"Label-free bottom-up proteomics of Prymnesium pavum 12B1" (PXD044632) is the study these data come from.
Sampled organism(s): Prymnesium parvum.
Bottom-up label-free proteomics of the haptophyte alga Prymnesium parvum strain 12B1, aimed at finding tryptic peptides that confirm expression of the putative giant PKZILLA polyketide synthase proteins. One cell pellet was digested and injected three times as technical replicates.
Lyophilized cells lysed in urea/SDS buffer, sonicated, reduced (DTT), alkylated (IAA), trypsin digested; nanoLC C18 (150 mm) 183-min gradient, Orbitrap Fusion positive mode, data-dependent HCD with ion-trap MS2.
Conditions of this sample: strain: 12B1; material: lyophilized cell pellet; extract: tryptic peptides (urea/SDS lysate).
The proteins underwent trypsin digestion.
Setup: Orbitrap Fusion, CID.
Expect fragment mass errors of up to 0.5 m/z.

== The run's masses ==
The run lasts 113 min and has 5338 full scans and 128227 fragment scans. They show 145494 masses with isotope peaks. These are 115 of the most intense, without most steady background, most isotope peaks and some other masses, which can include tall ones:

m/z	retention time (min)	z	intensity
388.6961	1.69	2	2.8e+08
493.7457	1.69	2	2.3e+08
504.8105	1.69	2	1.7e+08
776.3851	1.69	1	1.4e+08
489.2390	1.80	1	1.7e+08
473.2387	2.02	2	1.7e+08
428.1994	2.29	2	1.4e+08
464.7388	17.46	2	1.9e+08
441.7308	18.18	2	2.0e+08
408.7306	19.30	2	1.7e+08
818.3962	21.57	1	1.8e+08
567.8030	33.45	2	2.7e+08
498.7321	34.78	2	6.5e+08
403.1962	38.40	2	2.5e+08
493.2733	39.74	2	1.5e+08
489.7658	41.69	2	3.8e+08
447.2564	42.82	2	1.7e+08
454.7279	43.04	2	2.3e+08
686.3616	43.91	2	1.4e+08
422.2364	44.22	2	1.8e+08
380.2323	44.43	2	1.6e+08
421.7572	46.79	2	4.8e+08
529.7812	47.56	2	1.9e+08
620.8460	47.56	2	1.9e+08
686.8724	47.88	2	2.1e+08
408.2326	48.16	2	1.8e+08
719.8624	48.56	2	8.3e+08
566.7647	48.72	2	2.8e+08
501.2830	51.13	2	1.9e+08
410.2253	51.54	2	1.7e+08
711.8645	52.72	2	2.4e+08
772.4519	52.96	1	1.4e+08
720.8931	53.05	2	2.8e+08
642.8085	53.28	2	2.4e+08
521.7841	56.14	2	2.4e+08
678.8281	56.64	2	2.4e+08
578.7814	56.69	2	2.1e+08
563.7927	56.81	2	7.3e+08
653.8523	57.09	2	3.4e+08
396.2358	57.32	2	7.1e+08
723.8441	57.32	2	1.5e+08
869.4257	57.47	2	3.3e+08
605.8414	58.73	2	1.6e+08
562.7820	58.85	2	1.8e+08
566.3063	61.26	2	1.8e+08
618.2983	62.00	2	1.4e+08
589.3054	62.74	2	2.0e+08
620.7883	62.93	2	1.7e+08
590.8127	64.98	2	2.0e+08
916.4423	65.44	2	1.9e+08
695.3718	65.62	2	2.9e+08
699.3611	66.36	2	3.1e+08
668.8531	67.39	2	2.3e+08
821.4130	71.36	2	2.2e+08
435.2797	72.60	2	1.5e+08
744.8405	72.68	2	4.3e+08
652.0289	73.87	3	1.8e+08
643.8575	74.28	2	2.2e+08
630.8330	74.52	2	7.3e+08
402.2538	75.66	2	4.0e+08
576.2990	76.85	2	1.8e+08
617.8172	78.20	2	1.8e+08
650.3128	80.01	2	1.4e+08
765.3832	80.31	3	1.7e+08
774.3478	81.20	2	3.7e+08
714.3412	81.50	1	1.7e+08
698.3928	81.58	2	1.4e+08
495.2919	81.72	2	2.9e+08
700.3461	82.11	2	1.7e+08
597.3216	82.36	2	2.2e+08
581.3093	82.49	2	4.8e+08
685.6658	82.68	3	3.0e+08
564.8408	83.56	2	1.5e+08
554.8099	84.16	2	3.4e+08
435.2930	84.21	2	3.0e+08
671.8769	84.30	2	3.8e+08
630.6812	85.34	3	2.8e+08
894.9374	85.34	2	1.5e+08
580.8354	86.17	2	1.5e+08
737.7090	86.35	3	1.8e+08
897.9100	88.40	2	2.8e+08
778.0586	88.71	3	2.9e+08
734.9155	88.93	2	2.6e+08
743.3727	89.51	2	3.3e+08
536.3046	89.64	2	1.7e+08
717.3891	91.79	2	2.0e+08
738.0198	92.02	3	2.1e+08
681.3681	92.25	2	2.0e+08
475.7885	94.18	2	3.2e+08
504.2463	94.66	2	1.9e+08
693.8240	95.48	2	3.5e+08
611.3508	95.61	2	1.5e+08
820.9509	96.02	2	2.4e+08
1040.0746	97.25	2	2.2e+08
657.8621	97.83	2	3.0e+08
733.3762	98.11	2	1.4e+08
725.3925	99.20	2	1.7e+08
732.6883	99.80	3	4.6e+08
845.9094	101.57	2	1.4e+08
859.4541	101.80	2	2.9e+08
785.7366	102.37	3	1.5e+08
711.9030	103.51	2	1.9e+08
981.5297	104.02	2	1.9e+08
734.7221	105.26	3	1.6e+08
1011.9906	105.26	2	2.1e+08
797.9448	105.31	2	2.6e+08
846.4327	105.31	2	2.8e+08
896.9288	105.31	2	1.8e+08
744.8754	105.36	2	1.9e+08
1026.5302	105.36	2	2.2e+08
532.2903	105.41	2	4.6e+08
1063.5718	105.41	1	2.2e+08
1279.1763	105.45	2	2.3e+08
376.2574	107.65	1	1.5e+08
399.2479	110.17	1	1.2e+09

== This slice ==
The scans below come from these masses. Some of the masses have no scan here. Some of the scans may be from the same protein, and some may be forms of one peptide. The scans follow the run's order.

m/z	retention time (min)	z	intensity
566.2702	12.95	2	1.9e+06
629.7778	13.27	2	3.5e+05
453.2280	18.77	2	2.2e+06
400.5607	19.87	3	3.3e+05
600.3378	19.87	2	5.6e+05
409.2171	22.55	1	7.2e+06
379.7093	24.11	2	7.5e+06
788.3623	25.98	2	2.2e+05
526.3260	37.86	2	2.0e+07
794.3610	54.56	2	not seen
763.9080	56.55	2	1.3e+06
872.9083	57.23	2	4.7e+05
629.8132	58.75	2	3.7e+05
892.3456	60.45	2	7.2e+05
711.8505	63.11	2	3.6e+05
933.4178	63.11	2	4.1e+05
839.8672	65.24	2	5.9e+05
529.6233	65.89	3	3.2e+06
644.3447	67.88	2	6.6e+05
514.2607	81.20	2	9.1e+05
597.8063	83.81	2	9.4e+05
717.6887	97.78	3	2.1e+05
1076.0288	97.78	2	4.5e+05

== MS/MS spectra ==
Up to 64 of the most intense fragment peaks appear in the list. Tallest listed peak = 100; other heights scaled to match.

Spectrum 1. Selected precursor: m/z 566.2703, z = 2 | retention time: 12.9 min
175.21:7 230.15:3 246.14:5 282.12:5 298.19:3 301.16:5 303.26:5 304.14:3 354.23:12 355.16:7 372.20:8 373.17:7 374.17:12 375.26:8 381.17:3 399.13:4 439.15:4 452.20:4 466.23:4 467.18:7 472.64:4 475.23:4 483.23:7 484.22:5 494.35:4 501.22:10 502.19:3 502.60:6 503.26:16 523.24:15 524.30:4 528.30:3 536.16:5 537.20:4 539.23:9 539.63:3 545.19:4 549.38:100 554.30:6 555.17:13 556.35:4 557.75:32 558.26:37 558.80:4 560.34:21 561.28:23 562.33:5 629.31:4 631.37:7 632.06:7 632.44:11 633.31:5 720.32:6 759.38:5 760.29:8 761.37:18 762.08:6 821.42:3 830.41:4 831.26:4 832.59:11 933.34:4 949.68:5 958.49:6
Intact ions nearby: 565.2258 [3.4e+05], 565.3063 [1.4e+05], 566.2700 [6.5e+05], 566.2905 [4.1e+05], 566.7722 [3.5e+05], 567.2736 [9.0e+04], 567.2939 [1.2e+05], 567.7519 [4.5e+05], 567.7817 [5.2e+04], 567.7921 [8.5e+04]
Fragment annotation: y5 at 558.26, parent-H2O^2 at 557.75, b6 at 503.26, b5 or y3 at 374.17, y1 at 175.21, y2 at 303.26, y6 at 629.31
ID: DGSGGEASPAKR
Assignment confidence: likely

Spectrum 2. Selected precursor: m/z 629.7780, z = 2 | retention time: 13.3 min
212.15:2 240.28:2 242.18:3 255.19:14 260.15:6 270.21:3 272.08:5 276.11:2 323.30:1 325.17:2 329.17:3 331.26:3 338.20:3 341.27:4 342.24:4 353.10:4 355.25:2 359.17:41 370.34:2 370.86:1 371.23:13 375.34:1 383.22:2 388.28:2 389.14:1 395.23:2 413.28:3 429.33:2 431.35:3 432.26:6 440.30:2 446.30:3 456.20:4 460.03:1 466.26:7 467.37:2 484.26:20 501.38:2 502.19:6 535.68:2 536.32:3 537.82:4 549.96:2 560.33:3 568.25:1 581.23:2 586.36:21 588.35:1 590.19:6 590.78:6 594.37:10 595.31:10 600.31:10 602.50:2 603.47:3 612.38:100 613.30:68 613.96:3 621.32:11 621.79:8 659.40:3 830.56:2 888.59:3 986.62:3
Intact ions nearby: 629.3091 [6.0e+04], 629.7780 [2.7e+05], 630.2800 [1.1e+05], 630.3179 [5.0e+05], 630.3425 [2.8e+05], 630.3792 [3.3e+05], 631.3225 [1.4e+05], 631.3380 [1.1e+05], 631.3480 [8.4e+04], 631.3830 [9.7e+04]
Fragment annotation: none
ID: unidentified

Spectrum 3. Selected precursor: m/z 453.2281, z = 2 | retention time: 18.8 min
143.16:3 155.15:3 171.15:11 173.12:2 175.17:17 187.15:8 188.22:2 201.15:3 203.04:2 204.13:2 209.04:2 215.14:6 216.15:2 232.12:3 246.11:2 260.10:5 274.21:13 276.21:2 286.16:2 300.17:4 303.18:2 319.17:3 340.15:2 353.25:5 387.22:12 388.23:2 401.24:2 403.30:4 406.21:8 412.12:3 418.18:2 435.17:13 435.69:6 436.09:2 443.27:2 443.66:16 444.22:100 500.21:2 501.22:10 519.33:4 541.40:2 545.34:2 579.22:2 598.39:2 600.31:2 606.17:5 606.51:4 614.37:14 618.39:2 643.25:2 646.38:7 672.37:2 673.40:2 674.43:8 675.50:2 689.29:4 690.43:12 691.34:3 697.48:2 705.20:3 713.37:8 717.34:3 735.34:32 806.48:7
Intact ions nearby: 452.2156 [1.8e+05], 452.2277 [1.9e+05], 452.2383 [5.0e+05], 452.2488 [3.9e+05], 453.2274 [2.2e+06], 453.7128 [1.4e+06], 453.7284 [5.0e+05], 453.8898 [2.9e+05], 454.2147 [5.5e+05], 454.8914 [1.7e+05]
Fragment annotation: parent-H2O^2 at 444.22, y7 at 735.34, b4 at 387.22, b2 at 171.15, y5-H2O at 501.22, y2-NH3 at 187.15, a7 at 674.43, y4 at 406.21, y8 at 806.48, b3 at 300.17, y5 at 519.33, a2 at 143.16, y7-H2O at 717.34, y3 at 319.17, y2 at 204.13, b5 at 500.21
ID: VAESLSDGK
Assignment confidence: near certain

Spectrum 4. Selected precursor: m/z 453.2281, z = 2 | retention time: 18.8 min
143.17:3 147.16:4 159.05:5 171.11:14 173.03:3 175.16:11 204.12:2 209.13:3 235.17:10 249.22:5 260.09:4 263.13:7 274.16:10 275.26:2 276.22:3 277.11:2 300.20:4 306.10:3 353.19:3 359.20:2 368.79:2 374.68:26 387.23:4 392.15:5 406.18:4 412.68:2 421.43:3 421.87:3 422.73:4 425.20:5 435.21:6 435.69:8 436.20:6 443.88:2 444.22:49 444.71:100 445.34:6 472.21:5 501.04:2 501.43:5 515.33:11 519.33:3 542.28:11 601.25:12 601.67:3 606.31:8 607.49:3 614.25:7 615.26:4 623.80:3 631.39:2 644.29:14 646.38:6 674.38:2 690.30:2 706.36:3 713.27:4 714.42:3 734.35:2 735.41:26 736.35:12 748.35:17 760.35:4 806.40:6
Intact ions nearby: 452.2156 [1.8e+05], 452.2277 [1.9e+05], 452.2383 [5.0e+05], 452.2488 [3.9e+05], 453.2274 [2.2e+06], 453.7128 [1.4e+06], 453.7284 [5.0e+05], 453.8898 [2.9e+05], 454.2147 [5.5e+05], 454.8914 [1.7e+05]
Same precursor as scan 3 and at about the same time. Shared peaks include scan 3's b2, b3, b4, y2, y4, y5, y7 and y8.
Fragment annotation: parent-H2O^2 at 444.71, y7 at 735.41, b2 at 171.11, y7 13C at 736.35, y6 at 606.31, y8 at 806.40, b4 at 387.23, b3 at 300.20, y1 at 147.16, y4 at 406.18, a2 at 143.17, y6 13C at 607.49, y5 at 519.33, y2 at 204.12
ID: VAESLSDGK
Assignment confidence: near certain

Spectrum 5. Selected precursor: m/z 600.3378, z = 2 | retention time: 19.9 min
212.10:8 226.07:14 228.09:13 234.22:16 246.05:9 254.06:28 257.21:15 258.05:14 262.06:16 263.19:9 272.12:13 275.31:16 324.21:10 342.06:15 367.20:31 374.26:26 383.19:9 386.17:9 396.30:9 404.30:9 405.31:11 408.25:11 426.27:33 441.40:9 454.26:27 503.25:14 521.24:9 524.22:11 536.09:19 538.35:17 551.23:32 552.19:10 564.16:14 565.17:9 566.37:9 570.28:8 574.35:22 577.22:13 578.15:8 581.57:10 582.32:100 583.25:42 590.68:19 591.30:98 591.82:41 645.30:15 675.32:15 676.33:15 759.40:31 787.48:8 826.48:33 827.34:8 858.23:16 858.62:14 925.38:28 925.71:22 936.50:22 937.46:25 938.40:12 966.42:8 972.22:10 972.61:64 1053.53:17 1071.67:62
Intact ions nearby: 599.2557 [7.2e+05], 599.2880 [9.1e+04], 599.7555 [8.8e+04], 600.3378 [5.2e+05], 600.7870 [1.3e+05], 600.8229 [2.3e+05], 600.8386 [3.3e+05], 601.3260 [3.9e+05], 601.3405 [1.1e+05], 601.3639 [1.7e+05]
Fragment annotation: parent-H2O^2 at 591.30, y9 at 972.61, y10 at 1071.67, b8 at 826.48, y7 at 759.40, b9 at 925.38, y3 at 374.26, y5 at 574.35, b10 at 1053.53, b5-NH3 at 538.35, y2 at 275.31, b3 at 342.06, y2-H2O at 257.21, y6 at 645.30, y4 at 503.25, y8 at 858.62, b2 at 228.09, b3-H2O at 324.21, b4 at 441.40, b8 13C at 827.34
ID: KVNVNAAEVQK
Assignment confidence: near certain

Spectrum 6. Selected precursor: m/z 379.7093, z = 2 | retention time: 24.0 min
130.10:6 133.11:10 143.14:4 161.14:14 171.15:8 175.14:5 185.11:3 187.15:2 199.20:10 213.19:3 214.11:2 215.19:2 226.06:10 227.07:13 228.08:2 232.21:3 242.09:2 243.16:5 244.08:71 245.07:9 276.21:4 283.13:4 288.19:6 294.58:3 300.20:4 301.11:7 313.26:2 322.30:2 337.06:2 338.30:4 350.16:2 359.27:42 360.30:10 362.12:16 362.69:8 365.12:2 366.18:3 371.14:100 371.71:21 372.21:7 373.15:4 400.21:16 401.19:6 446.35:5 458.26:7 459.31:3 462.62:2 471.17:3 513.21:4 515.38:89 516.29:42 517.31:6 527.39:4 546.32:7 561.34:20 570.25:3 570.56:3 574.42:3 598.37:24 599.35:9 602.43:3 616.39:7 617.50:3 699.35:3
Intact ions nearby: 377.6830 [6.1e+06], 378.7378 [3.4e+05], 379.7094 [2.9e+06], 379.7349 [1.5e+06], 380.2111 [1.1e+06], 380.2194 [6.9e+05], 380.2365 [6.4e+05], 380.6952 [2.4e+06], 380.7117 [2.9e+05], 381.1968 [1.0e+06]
Fragment annotation: parent-H2O^2 at 371.14, y5 at 515.38, b2 at 244.08, y3 at 359.27, y5 13C at 516.29, b4 at 400.21, b2-NH3 at 227.07, y3 13C at 360.30, b2-H2O at 226.06, b3 at 301.11, y4 at 458.26, y2 at 288.19, y1 at 175.14, b3-H2O at 283.13, b5 at 471.17
ID: DQGVALR
Assignment confidence: very likely

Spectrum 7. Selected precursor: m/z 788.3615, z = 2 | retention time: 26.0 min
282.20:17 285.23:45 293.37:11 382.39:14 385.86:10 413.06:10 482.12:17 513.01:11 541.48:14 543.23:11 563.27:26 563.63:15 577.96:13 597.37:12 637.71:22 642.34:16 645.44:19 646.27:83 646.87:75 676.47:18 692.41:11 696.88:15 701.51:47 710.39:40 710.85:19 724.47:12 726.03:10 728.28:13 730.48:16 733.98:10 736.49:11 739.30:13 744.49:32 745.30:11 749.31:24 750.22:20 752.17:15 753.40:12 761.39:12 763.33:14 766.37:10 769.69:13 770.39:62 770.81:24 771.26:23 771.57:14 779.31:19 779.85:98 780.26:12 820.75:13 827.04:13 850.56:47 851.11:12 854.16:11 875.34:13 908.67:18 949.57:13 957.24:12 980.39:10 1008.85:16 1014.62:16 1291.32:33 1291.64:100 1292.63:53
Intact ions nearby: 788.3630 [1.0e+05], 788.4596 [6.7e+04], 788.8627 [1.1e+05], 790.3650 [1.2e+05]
Fragment annotation: y12 at 1291.64, parent-H2O^2 at 779.85, y12^2 at 646.27, y12 13C at 1292.63, y8 at 850.56, b3 at 285.23, y13^2 at 710.39, y5 at 563.27, y7 at 749.31, b4 at 382.39, b6 at 597.37, y6 at 692.41
ID: GVQPNTETGESETAR
Assignment confidence: near certain

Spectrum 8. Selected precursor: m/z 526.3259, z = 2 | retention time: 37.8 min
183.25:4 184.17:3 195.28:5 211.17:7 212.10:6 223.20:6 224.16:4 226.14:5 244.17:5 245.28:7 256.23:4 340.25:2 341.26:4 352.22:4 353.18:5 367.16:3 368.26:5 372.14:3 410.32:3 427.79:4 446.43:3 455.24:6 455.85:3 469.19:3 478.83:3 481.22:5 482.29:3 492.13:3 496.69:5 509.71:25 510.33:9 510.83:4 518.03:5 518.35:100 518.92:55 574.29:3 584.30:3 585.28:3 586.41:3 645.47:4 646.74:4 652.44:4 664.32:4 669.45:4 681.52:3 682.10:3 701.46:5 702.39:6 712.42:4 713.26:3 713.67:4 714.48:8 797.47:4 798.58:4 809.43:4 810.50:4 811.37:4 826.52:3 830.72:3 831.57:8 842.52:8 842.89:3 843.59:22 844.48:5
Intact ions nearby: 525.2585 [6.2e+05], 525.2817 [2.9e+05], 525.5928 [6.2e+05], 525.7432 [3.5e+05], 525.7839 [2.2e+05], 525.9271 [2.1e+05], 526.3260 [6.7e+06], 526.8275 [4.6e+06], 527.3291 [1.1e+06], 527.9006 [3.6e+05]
Fragment annotation: none
ID: no peptide assigned

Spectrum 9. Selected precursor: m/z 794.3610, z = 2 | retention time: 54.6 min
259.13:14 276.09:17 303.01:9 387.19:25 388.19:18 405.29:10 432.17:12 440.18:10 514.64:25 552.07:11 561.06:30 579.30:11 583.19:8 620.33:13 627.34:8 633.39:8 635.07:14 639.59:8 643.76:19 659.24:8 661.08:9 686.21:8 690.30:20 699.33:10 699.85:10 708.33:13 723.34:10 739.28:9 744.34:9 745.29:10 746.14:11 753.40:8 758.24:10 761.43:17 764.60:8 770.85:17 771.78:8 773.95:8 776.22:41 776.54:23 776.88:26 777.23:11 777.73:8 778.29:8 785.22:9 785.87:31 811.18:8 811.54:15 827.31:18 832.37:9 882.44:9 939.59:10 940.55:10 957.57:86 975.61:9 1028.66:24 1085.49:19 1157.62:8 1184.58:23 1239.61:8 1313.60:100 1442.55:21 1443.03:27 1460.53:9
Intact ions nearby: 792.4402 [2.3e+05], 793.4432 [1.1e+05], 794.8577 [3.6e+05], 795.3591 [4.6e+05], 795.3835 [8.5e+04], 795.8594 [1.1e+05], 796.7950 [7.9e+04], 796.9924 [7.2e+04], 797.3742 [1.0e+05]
Fragment annotation: y4 at 561.06, y5 at 690.30, b10 at 827.31, y6 at 761.43, y3 at 432.17, y7 at 832.37, parent-H2O^2 at 785.22, y2 at 303.01, y6-NH3 at 744.34
ID: EAEAAAAAAAAEEEQR
Assignment confidence: likely

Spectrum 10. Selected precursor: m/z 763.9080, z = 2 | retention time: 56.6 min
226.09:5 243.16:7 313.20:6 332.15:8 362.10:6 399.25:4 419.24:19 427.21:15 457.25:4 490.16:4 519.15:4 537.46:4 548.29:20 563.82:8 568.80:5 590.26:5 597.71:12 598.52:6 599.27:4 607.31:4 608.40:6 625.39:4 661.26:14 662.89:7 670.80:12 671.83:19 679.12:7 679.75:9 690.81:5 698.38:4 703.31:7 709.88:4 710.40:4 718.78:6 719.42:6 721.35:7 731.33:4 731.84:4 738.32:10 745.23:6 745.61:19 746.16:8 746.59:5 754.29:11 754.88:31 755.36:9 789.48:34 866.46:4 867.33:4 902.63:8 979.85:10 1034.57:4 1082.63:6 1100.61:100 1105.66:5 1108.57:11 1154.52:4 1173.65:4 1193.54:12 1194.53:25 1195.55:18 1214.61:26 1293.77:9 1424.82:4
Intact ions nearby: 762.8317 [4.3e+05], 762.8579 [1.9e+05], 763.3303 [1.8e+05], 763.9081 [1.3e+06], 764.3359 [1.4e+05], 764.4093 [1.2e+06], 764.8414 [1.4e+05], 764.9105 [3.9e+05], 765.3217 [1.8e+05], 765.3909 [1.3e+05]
Fragment annotation: y10 at 1100.61, y7 at 789.48, parent-H2O^2 at 754.88, y11 at 1214.61, y5 at 548.29, y4 at 419.24, y12^2 at 671.83, b4 at 427.21, y6 at 661.26, b10 at 1108.57, b7 at 738.32, b12 at 1293.77, y8 at 902.63, b7-NH3 at 721.35, y10-H2O at 1082.63, y3 at 362.10, b6-NH3 at 608.40, b3 at 313.20, b8 at 866.46, b6-H2O at 607.31, a4 at 399.25, b6 at 625.39, a7 at 710.40
ID: LAQNPTLQLEGQSK
Assignment confidence: near certain

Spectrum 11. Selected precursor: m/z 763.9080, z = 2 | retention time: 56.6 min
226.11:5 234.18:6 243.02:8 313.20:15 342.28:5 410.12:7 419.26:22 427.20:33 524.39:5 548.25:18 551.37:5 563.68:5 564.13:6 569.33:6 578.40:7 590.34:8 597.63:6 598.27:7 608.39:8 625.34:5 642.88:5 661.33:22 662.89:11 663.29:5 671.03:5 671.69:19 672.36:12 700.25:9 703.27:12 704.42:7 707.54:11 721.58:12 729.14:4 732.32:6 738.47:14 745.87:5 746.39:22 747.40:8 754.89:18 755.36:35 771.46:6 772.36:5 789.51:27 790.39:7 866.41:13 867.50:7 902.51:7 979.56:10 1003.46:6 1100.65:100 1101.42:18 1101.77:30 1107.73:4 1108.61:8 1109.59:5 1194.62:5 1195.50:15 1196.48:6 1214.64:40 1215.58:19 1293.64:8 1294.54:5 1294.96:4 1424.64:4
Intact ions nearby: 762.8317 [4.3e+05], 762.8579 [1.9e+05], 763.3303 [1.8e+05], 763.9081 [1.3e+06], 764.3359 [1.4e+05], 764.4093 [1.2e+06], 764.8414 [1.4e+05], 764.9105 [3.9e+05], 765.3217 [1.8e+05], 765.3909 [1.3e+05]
The same precursor as scan 10 and at about the same time. Recurring here: scan 10's b12, y4, y5, y6, y7, y8, y10 and y11.
Fragment annotation: y10 at 1100.65, y11 at 1214.64, parent-H2O^2 at 755.36, b4 at 427.20, y7 at 789.51, y6 at 661.33, y4 at 419.26, y11 13C at 1215.58, y5 at 548.25, b3 at 313.20, b7 at 738.47, b8 at 866.41, y12-H2O^2 at 662.89, y13^2 at 707.54, b9 at 979.56, b12 at 1293.64, b6-NH3 at 608.39, b10 at 1108.61, y8 at 902.51, y7 13C at 790.39, b4-NH3 at 410.12, b8 13C at 867.50, y7-H2O at 771.46, y9 at 1003.46, y2 at 234.18, b10 13C at 1109.59, b6 at 625.34, b5 at 524.39, b12 13C at 1294.54
ID: LAQNPTLQLEGQSK
Assignment confidence: near certain

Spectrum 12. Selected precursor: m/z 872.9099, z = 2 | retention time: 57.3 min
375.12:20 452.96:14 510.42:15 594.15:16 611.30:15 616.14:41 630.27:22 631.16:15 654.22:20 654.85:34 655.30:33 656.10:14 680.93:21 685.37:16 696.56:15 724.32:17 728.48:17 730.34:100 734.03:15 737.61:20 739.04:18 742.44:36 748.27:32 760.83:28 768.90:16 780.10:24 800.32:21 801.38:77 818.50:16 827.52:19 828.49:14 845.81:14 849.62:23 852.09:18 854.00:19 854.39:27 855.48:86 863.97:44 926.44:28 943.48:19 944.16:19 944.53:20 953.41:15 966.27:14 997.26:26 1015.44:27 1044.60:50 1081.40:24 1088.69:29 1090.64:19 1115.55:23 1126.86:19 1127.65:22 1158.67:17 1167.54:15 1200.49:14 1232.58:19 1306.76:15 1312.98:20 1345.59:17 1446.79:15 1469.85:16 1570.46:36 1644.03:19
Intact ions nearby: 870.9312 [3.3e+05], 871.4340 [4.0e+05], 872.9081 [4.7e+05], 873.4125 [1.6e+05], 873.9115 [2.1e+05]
Fragment annotation: y6 at 730.34, y7 at 801.38, y10 at 1044.60, parent-H2O^2 at 863.97, y5 or y12^2 at 616.14, b10-H2O or y9-NH3 at 926.44, b11 at 1015.44, y8-H2O at 854.39, y11 at 1115.55, b6 at 630.27, b10 at 944.53, y9 at 943.48, y13 at 1345.59, b13 at 1200.49
ID: NTAIDDATAAANAQQNR
Assignment confidence: near certain

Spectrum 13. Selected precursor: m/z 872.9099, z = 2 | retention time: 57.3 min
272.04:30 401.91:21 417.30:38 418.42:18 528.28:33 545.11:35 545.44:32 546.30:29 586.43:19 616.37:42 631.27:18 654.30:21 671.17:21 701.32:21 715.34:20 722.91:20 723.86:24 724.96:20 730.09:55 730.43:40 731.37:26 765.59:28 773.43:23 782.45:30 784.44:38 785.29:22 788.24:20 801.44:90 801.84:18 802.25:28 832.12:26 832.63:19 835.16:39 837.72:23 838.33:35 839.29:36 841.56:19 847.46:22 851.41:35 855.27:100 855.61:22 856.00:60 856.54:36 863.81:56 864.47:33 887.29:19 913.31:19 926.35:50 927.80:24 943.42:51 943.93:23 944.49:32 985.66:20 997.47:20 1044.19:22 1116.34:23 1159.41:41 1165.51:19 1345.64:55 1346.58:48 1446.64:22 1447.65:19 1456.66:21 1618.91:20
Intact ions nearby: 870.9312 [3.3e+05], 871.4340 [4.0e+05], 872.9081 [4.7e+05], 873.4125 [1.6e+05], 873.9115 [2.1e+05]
The same precursor as scan 12 and at about the same time. Shared peaks include that scan's y6, y7, y9 and y13.
Fragment annotation: y7 at 801.44, parent-H2O^2 at 863.81, y13 at 1345.64, y14^2 at 730.09, y9 at 943.42, y13 13C at 1346.58, y5 at 616.37, y6 at 730.43, y3 at 417.30, y7-NH3 or b8-H2O at 784.44, y4-NH3 at 528.28, y4 at 545.44, y15^2 at 765.59, b7 at 701.32, b15 at 1456.66, b11-H2O at 997.47
ID: NTAIDDATAAANAQQNR
Assignment confidence: near certain

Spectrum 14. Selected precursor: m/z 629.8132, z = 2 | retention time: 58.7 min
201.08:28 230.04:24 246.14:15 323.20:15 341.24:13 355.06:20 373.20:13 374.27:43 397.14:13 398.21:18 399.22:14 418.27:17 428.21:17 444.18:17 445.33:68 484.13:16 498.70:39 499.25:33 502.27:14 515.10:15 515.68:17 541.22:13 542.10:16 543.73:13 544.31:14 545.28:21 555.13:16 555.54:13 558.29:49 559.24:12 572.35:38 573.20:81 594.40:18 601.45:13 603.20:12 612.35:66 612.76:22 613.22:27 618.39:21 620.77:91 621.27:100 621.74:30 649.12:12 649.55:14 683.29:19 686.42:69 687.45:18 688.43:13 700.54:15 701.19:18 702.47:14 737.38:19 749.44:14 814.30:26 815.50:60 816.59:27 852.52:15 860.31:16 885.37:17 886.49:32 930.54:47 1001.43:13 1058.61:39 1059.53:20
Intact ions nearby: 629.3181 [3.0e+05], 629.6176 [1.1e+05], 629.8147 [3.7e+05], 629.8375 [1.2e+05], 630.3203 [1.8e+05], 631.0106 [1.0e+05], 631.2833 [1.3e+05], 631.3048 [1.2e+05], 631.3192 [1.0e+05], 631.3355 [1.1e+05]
Fragment annotation: parent-H2O^2 at 621.27, b6 at 573.20, y7 at 686.42, y4 at 445.33, y8 at 815.50, y5 at 558.29, y3 at 374.27, y11 at 1058.61, y9 at 886.49, b2 at 201.08, y8 13C at 816.59, b9 at 814.30, a3 at 230.04, y11 13C at 1059.53, b4-H2O at 355.06, b8-H2O at 683.29, y7 13C at 687.45, b8 at 701.19, y12^2 at 594.40, y4-NH3 at 428.21, b5 at 444.18, b10 at 885.37, b6-H2O at 555.13, b4 at 373.20, y10 at 1001.43, y5 13C at 559.24
ID: AEGDAEGAIANLK
Assignment confidence: near certain

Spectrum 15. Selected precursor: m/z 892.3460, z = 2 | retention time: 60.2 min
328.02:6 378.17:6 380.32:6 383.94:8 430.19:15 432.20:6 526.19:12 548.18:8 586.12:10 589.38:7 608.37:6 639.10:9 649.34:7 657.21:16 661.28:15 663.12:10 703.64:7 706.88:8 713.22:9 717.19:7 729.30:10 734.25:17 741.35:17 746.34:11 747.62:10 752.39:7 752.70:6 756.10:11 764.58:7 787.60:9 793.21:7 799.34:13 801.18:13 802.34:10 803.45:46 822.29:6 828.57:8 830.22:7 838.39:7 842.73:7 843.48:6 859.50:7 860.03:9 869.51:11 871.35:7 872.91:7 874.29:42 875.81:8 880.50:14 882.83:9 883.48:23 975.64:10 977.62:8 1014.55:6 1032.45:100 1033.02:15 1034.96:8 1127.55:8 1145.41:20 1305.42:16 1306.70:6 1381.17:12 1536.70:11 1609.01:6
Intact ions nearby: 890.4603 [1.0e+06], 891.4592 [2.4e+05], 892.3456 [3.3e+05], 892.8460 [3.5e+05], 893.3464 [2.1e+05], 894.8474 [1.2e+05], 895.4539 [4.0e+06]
Fragment annotation: none
ID: not identified

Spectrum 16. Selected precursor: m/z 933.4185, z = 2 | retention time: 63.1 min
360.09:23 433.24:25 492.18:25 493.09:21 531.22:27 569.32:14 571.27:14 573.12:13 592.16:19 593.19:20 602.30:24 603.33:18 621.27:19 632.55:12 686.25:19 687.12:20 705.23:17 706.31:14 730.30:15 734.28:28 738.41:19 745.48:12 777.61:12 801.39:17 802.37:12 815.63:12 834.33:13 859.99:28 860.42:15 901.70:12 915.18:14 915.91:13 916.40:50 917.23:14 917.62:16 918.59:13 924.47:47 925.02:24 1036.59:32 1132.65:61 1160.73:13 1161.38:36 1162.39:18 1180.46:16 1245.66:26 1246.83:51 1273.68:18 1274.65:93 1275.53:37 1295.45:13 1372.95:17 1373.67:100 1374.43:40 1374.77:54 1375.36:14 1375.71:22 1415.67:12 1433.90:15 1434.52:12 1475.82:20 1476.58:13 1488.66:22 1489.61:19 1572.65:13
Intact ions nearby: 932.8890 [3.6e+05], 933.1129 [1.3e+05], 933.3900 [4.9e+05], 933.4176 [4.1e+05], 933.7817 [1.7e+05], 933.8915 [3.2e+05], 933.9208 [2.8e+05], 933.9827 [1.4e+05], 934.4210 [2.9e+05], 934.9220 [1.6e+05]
Fragment annotation: b10 at 1132.65, b8 at 916.40, parent-H2O^2 at 924.47, b16^2 at 859.99, y7 at 734.28, b11 at 1245.66, b3 at 433.24, y5 at 492.18, b13 at 1475.82, y6 at 621.27, b7 at 801.39, b6 at 730.30, b8 13C at 917.23, b15-NH3 or y15-NH3 at 1572.65, b7 13C at 802.37
ID: LYRPAEADSELETGGEE
Assignment confidence: near certain

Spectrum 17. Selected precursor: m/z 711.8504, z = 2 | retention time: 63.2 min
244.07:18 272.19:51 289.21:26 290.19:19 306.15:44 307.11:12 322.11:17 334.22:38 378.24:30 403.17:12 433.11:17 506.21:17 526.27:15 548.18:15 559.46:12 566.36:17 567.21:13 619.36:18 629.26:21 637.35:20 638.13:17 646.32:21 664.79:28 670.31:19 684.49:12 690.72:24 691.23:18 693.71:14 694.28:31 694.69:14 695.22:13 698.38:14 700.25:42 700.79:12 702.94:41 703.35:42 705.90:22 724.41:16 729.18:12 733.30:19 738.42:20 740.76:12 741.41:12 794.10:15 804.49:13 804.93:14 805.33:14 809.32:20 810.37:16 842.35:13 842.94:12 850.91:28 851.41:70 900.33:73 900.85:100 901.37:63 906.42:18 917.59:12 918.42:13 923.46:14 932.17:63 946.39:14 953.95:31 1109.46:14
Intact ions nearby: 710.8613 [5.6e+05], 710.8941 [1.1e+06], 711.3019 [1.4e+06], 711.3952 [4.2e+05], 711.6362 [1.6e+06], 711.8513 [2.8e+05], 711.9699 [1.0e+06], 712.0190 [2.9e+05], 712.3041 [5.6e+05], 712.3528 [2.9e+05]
Fragment annotation: parent-H2O^2 at 703.35, y3 at 378.24, b7 at 733.30, y5 at 619.36, y4 at 506.21, y10 at 1109.46, y9 at 946.39, b8 at 804.49, b9 at 917.59
ID: ALEYGAQALQC[Carbamidomethyl]AK
Assignment confidence: near certain

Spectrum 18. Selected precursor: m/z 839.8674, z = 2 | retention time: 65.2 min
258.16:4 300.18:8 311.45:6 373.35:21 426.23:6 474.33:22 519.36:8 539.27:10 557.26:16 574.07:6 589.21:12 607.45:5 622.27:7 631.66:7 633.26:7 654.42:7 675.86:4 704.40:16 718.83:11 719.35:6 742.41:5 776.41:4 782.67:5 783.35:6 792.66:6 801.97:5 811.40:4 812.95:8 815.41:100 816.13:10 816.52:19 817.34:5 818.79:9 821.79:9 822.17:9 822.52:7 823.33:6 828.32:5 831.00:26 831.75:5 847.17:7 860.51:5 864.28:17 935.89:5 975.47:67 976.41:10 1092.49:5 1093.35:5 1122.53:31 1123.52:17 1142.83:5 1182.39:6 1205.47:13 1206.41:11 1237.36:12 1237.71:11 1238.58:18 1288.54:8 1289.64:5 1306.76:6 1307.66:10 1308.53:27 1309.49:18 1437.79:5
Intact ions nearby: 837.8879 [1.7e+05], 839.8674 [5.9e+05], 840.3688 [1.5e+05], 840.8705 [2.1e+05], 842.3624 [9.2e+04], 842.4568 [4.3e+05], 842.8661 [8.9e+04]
Fragment annotation: y7 at 815.41, y8 at 975.47, y9 at 1122.53, y11 at 1308.53, parent-H2O^2 at 831.00, y4 at 474.33, y3 at 373.35, y11 13C at 1309.49, y9 13C at 1123.52, b8 at 864.28, b7 at 704.40, b6 at 557.26, b11 at 1205.47, y5 at 589.21, b11 13C at 1206.41, y10 at 1237.71, y13^2 at 718.83, y8 13C at 976.41, b6-H2O at 539.27, b3 at 300.18, b12-H2O at 1288.54, y14^2 at 783.35, b12-H2O 13C at 1289.64, y2-H2O at 258.16
ID: LEGAADFC[Carbamidomethyl]PEDTPTR
Assignment confidence: near certain

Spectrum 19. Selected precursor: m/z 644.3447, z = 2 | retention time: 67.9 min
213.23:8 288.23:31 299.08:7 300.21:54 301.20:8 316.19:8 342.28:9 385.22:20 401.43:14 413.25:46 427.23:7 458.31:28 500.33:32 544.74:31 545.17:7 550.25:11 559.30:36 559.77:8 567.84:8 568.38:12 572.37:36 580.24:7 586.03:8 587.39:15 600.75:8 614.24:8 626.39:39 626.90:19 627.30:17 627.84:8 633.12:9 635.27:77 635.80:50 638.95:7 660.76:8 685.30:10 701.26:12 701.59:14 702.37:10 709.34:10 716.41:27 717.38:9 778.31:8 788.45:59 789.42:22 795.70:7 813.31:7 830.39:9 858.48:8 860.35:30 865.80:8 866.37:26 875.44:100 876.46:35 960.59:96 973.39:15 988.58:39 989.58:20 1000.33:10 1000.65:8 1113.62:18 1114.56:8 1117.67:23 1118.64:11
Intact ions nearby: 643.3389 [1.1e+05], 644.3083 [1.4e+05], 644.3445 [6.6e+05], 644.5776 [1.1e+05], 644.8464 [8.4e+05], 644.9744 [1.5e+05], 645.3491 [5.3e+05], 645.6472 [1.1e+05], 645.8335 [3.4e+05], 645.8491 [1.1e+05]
Fragment annotation: y8 at 875.44, parent-H2O^2 at 635.27, y7 at 788.45, b3 at 300.21, b4 at 413.25, y9 at 988.58, y5 at 572.37, y10^2 at 559.30, y8 13C at 876.46, b5 at 500.33, y2 at 288.23, y4 at 458.31, b7 at 716.41, y10 at 1117.67, y7 13C at 789.42, y9 13C at 989.58, a4 at 385.22, b11 at 1113.62, b6 at 587.39, y3 at 401.43, y10 13C at 1118.64, b8 at 830.39, b7 13C at 717.38, y8-NH3 at 858.48, b11 13C at 1114.56, b10 at 1000.65, b8-NH3 at 813.31
ID: AVEISSENGLLR
Assignment confidence: near certain

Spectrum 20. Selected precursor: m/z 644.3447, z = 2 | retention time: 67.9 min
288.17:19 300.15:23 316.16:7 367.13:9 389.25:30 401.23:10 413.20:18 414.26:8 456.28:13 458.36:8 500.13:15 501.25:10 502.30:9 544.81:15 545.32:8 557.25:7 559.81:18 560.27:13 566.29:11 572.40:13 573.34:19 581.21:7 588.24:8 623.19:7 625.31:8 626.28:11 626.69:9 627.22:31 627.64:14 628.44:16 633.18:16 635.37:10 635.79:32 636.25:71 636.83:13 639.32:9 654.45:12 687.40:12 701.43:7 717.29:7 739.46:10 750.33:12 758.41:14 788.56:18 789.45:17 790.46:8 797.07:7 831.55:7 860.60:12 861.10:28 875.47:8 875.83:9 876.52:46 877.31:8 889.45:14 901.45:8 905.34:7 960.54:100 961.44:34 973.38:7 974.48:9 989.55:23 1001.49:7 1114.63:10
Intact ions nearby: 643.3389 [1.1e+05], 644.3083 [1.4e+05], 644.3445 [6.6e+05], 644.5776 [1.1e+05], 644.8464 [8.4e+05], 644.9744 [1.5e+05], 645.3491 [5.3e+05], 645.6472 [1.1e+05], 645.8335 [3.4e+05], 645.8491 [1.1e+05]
The same precursor as scan 19 and at about the same time. Recurring here: scan 19's b4, b5, y2, y3, y4, y5, y7 and y8.
Fragment annotation: parent-NH3^2 at 636.25, parent-H2O^2 at 635.79, b3 at 300.15, y2 at 288.17, b4 at 413.20, y7 at 788.56, b5 at 500.13, y5 at 572.40, y3 at 401.23, y8 at 875.47, y4 at 458.36, y6 at 701.43
ID: AVEISSENGLLR
Assignment confidence: very likely

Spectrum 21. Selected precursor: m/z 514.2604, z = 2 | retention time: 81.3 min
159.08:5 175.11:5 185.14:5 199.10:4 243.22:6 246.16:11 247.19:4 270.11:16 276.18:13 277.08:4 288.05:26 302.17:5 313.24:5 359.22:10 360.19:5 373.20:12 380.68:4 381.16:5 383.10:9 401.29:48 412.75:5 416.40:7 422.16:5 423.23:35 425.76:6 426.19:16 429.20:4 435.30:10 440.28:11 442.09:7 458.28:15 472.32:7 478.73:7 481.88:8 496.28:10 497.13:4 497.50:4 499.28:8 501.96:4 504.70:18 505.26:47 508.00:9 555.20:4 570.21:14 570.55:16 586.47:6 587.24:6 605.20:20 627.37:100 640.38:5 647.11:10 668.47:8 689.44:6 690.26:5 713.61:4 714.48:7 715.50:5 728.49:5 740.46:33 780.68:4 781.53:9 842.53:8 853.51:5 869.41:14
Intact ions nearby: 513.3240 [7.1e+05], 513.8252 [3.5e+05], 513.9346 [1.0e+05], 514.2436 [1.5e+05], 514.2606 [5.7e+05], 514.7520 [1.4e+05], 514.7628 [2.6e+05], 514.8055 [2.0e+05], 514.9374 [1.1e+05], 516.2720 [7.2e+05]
Fragment annotation: y5 at 627.37, b4 at 401.29, parent-H2O^2 at 505.26, y3 at 423.23, y6 at 740.46, b3 at 288.05, b6 at 605.20, b3-H2O at 270.11, y4 at 570.55, b5 at 458.28, y7 at 869.41, y2 at 276.18, a4 at 373.20, b5-H2O at 440.28, y7^2 at 435.30, b4-H2O at 383.10, b8 at 853.51, b2 at 159.08, y1 at 175.11
ID: ASELGFFTR
Assignment confidence: near certain

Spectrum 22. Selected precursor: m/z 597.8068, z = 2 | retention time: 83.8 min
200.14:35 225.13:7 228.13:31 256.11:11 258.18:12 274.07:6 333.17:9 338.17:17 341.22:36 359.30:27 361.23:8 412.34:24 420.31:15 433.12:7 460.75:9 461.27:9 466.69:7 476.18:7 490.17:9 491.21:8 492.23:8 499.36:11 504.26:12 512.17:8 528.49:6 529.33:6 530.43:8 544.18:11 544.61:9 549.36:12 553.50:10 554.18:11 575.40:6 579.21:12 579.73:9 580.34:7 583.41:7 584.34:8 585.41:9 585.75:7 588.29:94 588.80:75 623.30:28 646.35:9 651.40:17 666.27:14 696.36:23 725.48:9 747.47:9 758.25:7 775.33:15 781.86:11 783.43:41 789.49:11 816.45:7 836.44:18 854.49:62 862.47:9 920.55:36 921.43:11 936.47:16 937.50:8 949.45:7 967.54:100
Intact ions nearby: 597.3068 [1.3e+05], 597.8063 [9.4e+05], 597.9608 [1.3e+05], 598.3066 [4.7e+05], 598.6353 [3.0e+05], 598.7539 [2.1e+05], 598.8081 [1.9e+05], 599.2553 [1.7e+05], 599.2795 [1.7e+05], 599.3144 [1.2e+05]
Fragment annotation: y9 at 967.54, parent-H2O^2 at 588.80, y8 at 854.49, y7 at 783.43, b3 at 341.22, a2 at 200.14, b2 at 228.13, b4 at 412.34, y6 at 696.36, y8-H2O at 836.44, b7 at 775.33, y4 at 420.31, y5 at 549.36, b5 at 499.36, a7 at 747.47, b8 at 862.47, y3 at 333.17, b6 at 646.35
ID: NILASFESSAR
Assignment confidence: near certain

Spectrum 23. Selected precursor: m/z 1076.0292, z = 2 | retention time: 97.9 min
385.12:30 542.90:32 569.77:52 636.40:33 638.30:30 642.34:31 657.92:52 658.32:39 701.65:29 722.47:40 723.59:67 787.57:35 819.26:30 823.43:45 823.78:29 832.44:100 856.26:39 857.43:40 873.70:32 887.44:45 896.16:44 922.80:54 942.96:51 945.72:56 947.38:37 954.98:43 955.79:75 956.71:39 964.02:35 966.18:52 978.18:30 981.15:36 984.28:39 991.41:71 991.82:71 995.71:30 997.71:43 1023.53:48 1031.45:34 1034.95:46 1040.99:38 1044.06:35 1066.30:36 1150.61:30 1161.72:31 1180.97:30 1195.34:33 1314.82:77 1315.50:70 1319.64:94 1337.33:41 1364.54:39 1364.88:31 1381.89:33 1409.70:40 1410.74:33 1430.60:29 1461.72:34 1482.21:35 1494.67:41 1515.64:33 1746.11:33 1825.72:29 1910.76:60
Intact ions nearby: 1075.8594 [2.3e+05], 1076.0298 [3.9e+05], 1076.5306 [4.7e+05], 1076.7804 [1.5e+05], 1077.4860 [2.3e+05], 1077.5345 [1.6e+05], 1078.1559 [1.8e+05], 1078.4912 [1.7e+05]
Fragment annotation: y8 at 832.44, b13 at 1319.64, b10 at 991.41, y13 at 1364.54, y6 at 636.40
ID: SIEGDTALGM[Oxidation]QSLPVAFGVDK
Assignment confidence: very likely

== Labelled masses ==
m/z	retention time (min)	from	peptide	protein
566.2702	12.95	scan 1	DGSGGEASPAKR (uncertain)	EF-hand domain-containing protein (A0AB34IRD5), if the peptide is right
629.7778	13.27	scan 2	unassigned	-
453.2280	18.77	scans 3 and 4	VAESLSDGK	EF-hand domain-containing protein (A0AB34IRD5)
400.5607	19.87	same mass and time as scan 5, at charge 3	KVNVNAAEVQK	RGS domain-containing protein (A0AB34JPF9)
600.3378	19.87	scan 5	KVNVNAAEVQK	RGS domain-containing protein (A0AB34JPF9)
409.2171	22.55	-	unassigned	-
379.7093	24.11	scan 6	DQGVALR	C3H1-type domain-containing protein (A0AB34IGE0)
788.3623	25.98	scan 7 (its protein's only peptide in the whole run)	GVQPNTETGESETAR	ATP-dependent RNA helicase (A0AB34JL45) (rests on one peptide)
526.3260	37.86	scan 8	unassigned	-
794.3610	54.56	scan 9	EAEAAAAAAAAEEEQR (uncertain)	Uncharacterized protein (A0AB34IKJ6), if the peptide is right
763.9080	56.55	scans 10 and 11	LAQNPTLQLEGQSK	Guanylate cyclase domain-containing protein (A0AB34IIE1)
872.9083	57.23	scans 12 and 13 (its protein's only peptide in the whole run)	NTAIDDATAAANAQQNR	Palmitoyltransferase (A0AB34IVM6) (rests on one peptide)
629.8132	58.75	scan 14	AEGDAEGAIANLK	peptidylprolyl isomerase (A0AB34JES7)
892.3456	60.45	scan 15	unassigned	-
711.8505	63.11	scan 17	ALEYGAQALQC[Carbamidomethyl]AK	peptidylprolyl isomerase (A0AB34JES7)
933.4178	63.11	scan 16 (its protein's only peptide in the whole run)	LYRPAEADSELETGGEE	Uncharacterized protein (A0AB34K7T9) (rests on one peptide)
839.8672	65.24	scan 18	LEGAADFC[Carbamidomethyl]PEDTPTR	Guanylate cyclase domain-containing protein (A0AB34IIE1)
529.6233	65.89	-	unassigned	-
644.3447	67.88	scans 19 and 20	AVEISSENGLLR	peptidylprolyl isomerase (A0AB34JES7)
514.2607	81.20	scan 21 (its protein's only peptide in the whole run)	ASELGFFTR	DUF2834 domain-containing protein (A0AB34JE64) (rests on one peptide)
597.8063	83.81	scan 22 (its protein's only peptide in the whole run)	NILASFESSAR	Uncharacterized protein (A0AB34IMD7) (rests on one peptide)
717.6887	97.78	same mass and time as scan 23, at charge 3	SIEGDTALGM[Oxidation]QSLPVAFGVDK	Chlorophyll synthase (A0AB34JWY6)
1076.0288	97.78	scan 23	SIEGDTALGM[Oxidation]QSLPVAFGVDK	Chlorophyll synthase (A0AB34JWY6)

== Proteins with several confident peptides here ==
- Scans 10, 11 and 18: 2 peptides of Guanylate cyclase domain-containing protein (AB1Y20_011491, A0AB34IIE1). These scans cover residues 412-425 and 721-735 of its 765 residues.
- Scans 14, 17, 19 and 20: 3 peptides of peptidylprolyl isomerase (AB1Y20_022970, A0AB34JES7). These scans cover residues 287-299, 378-389 and 625-637 of its 643 residues.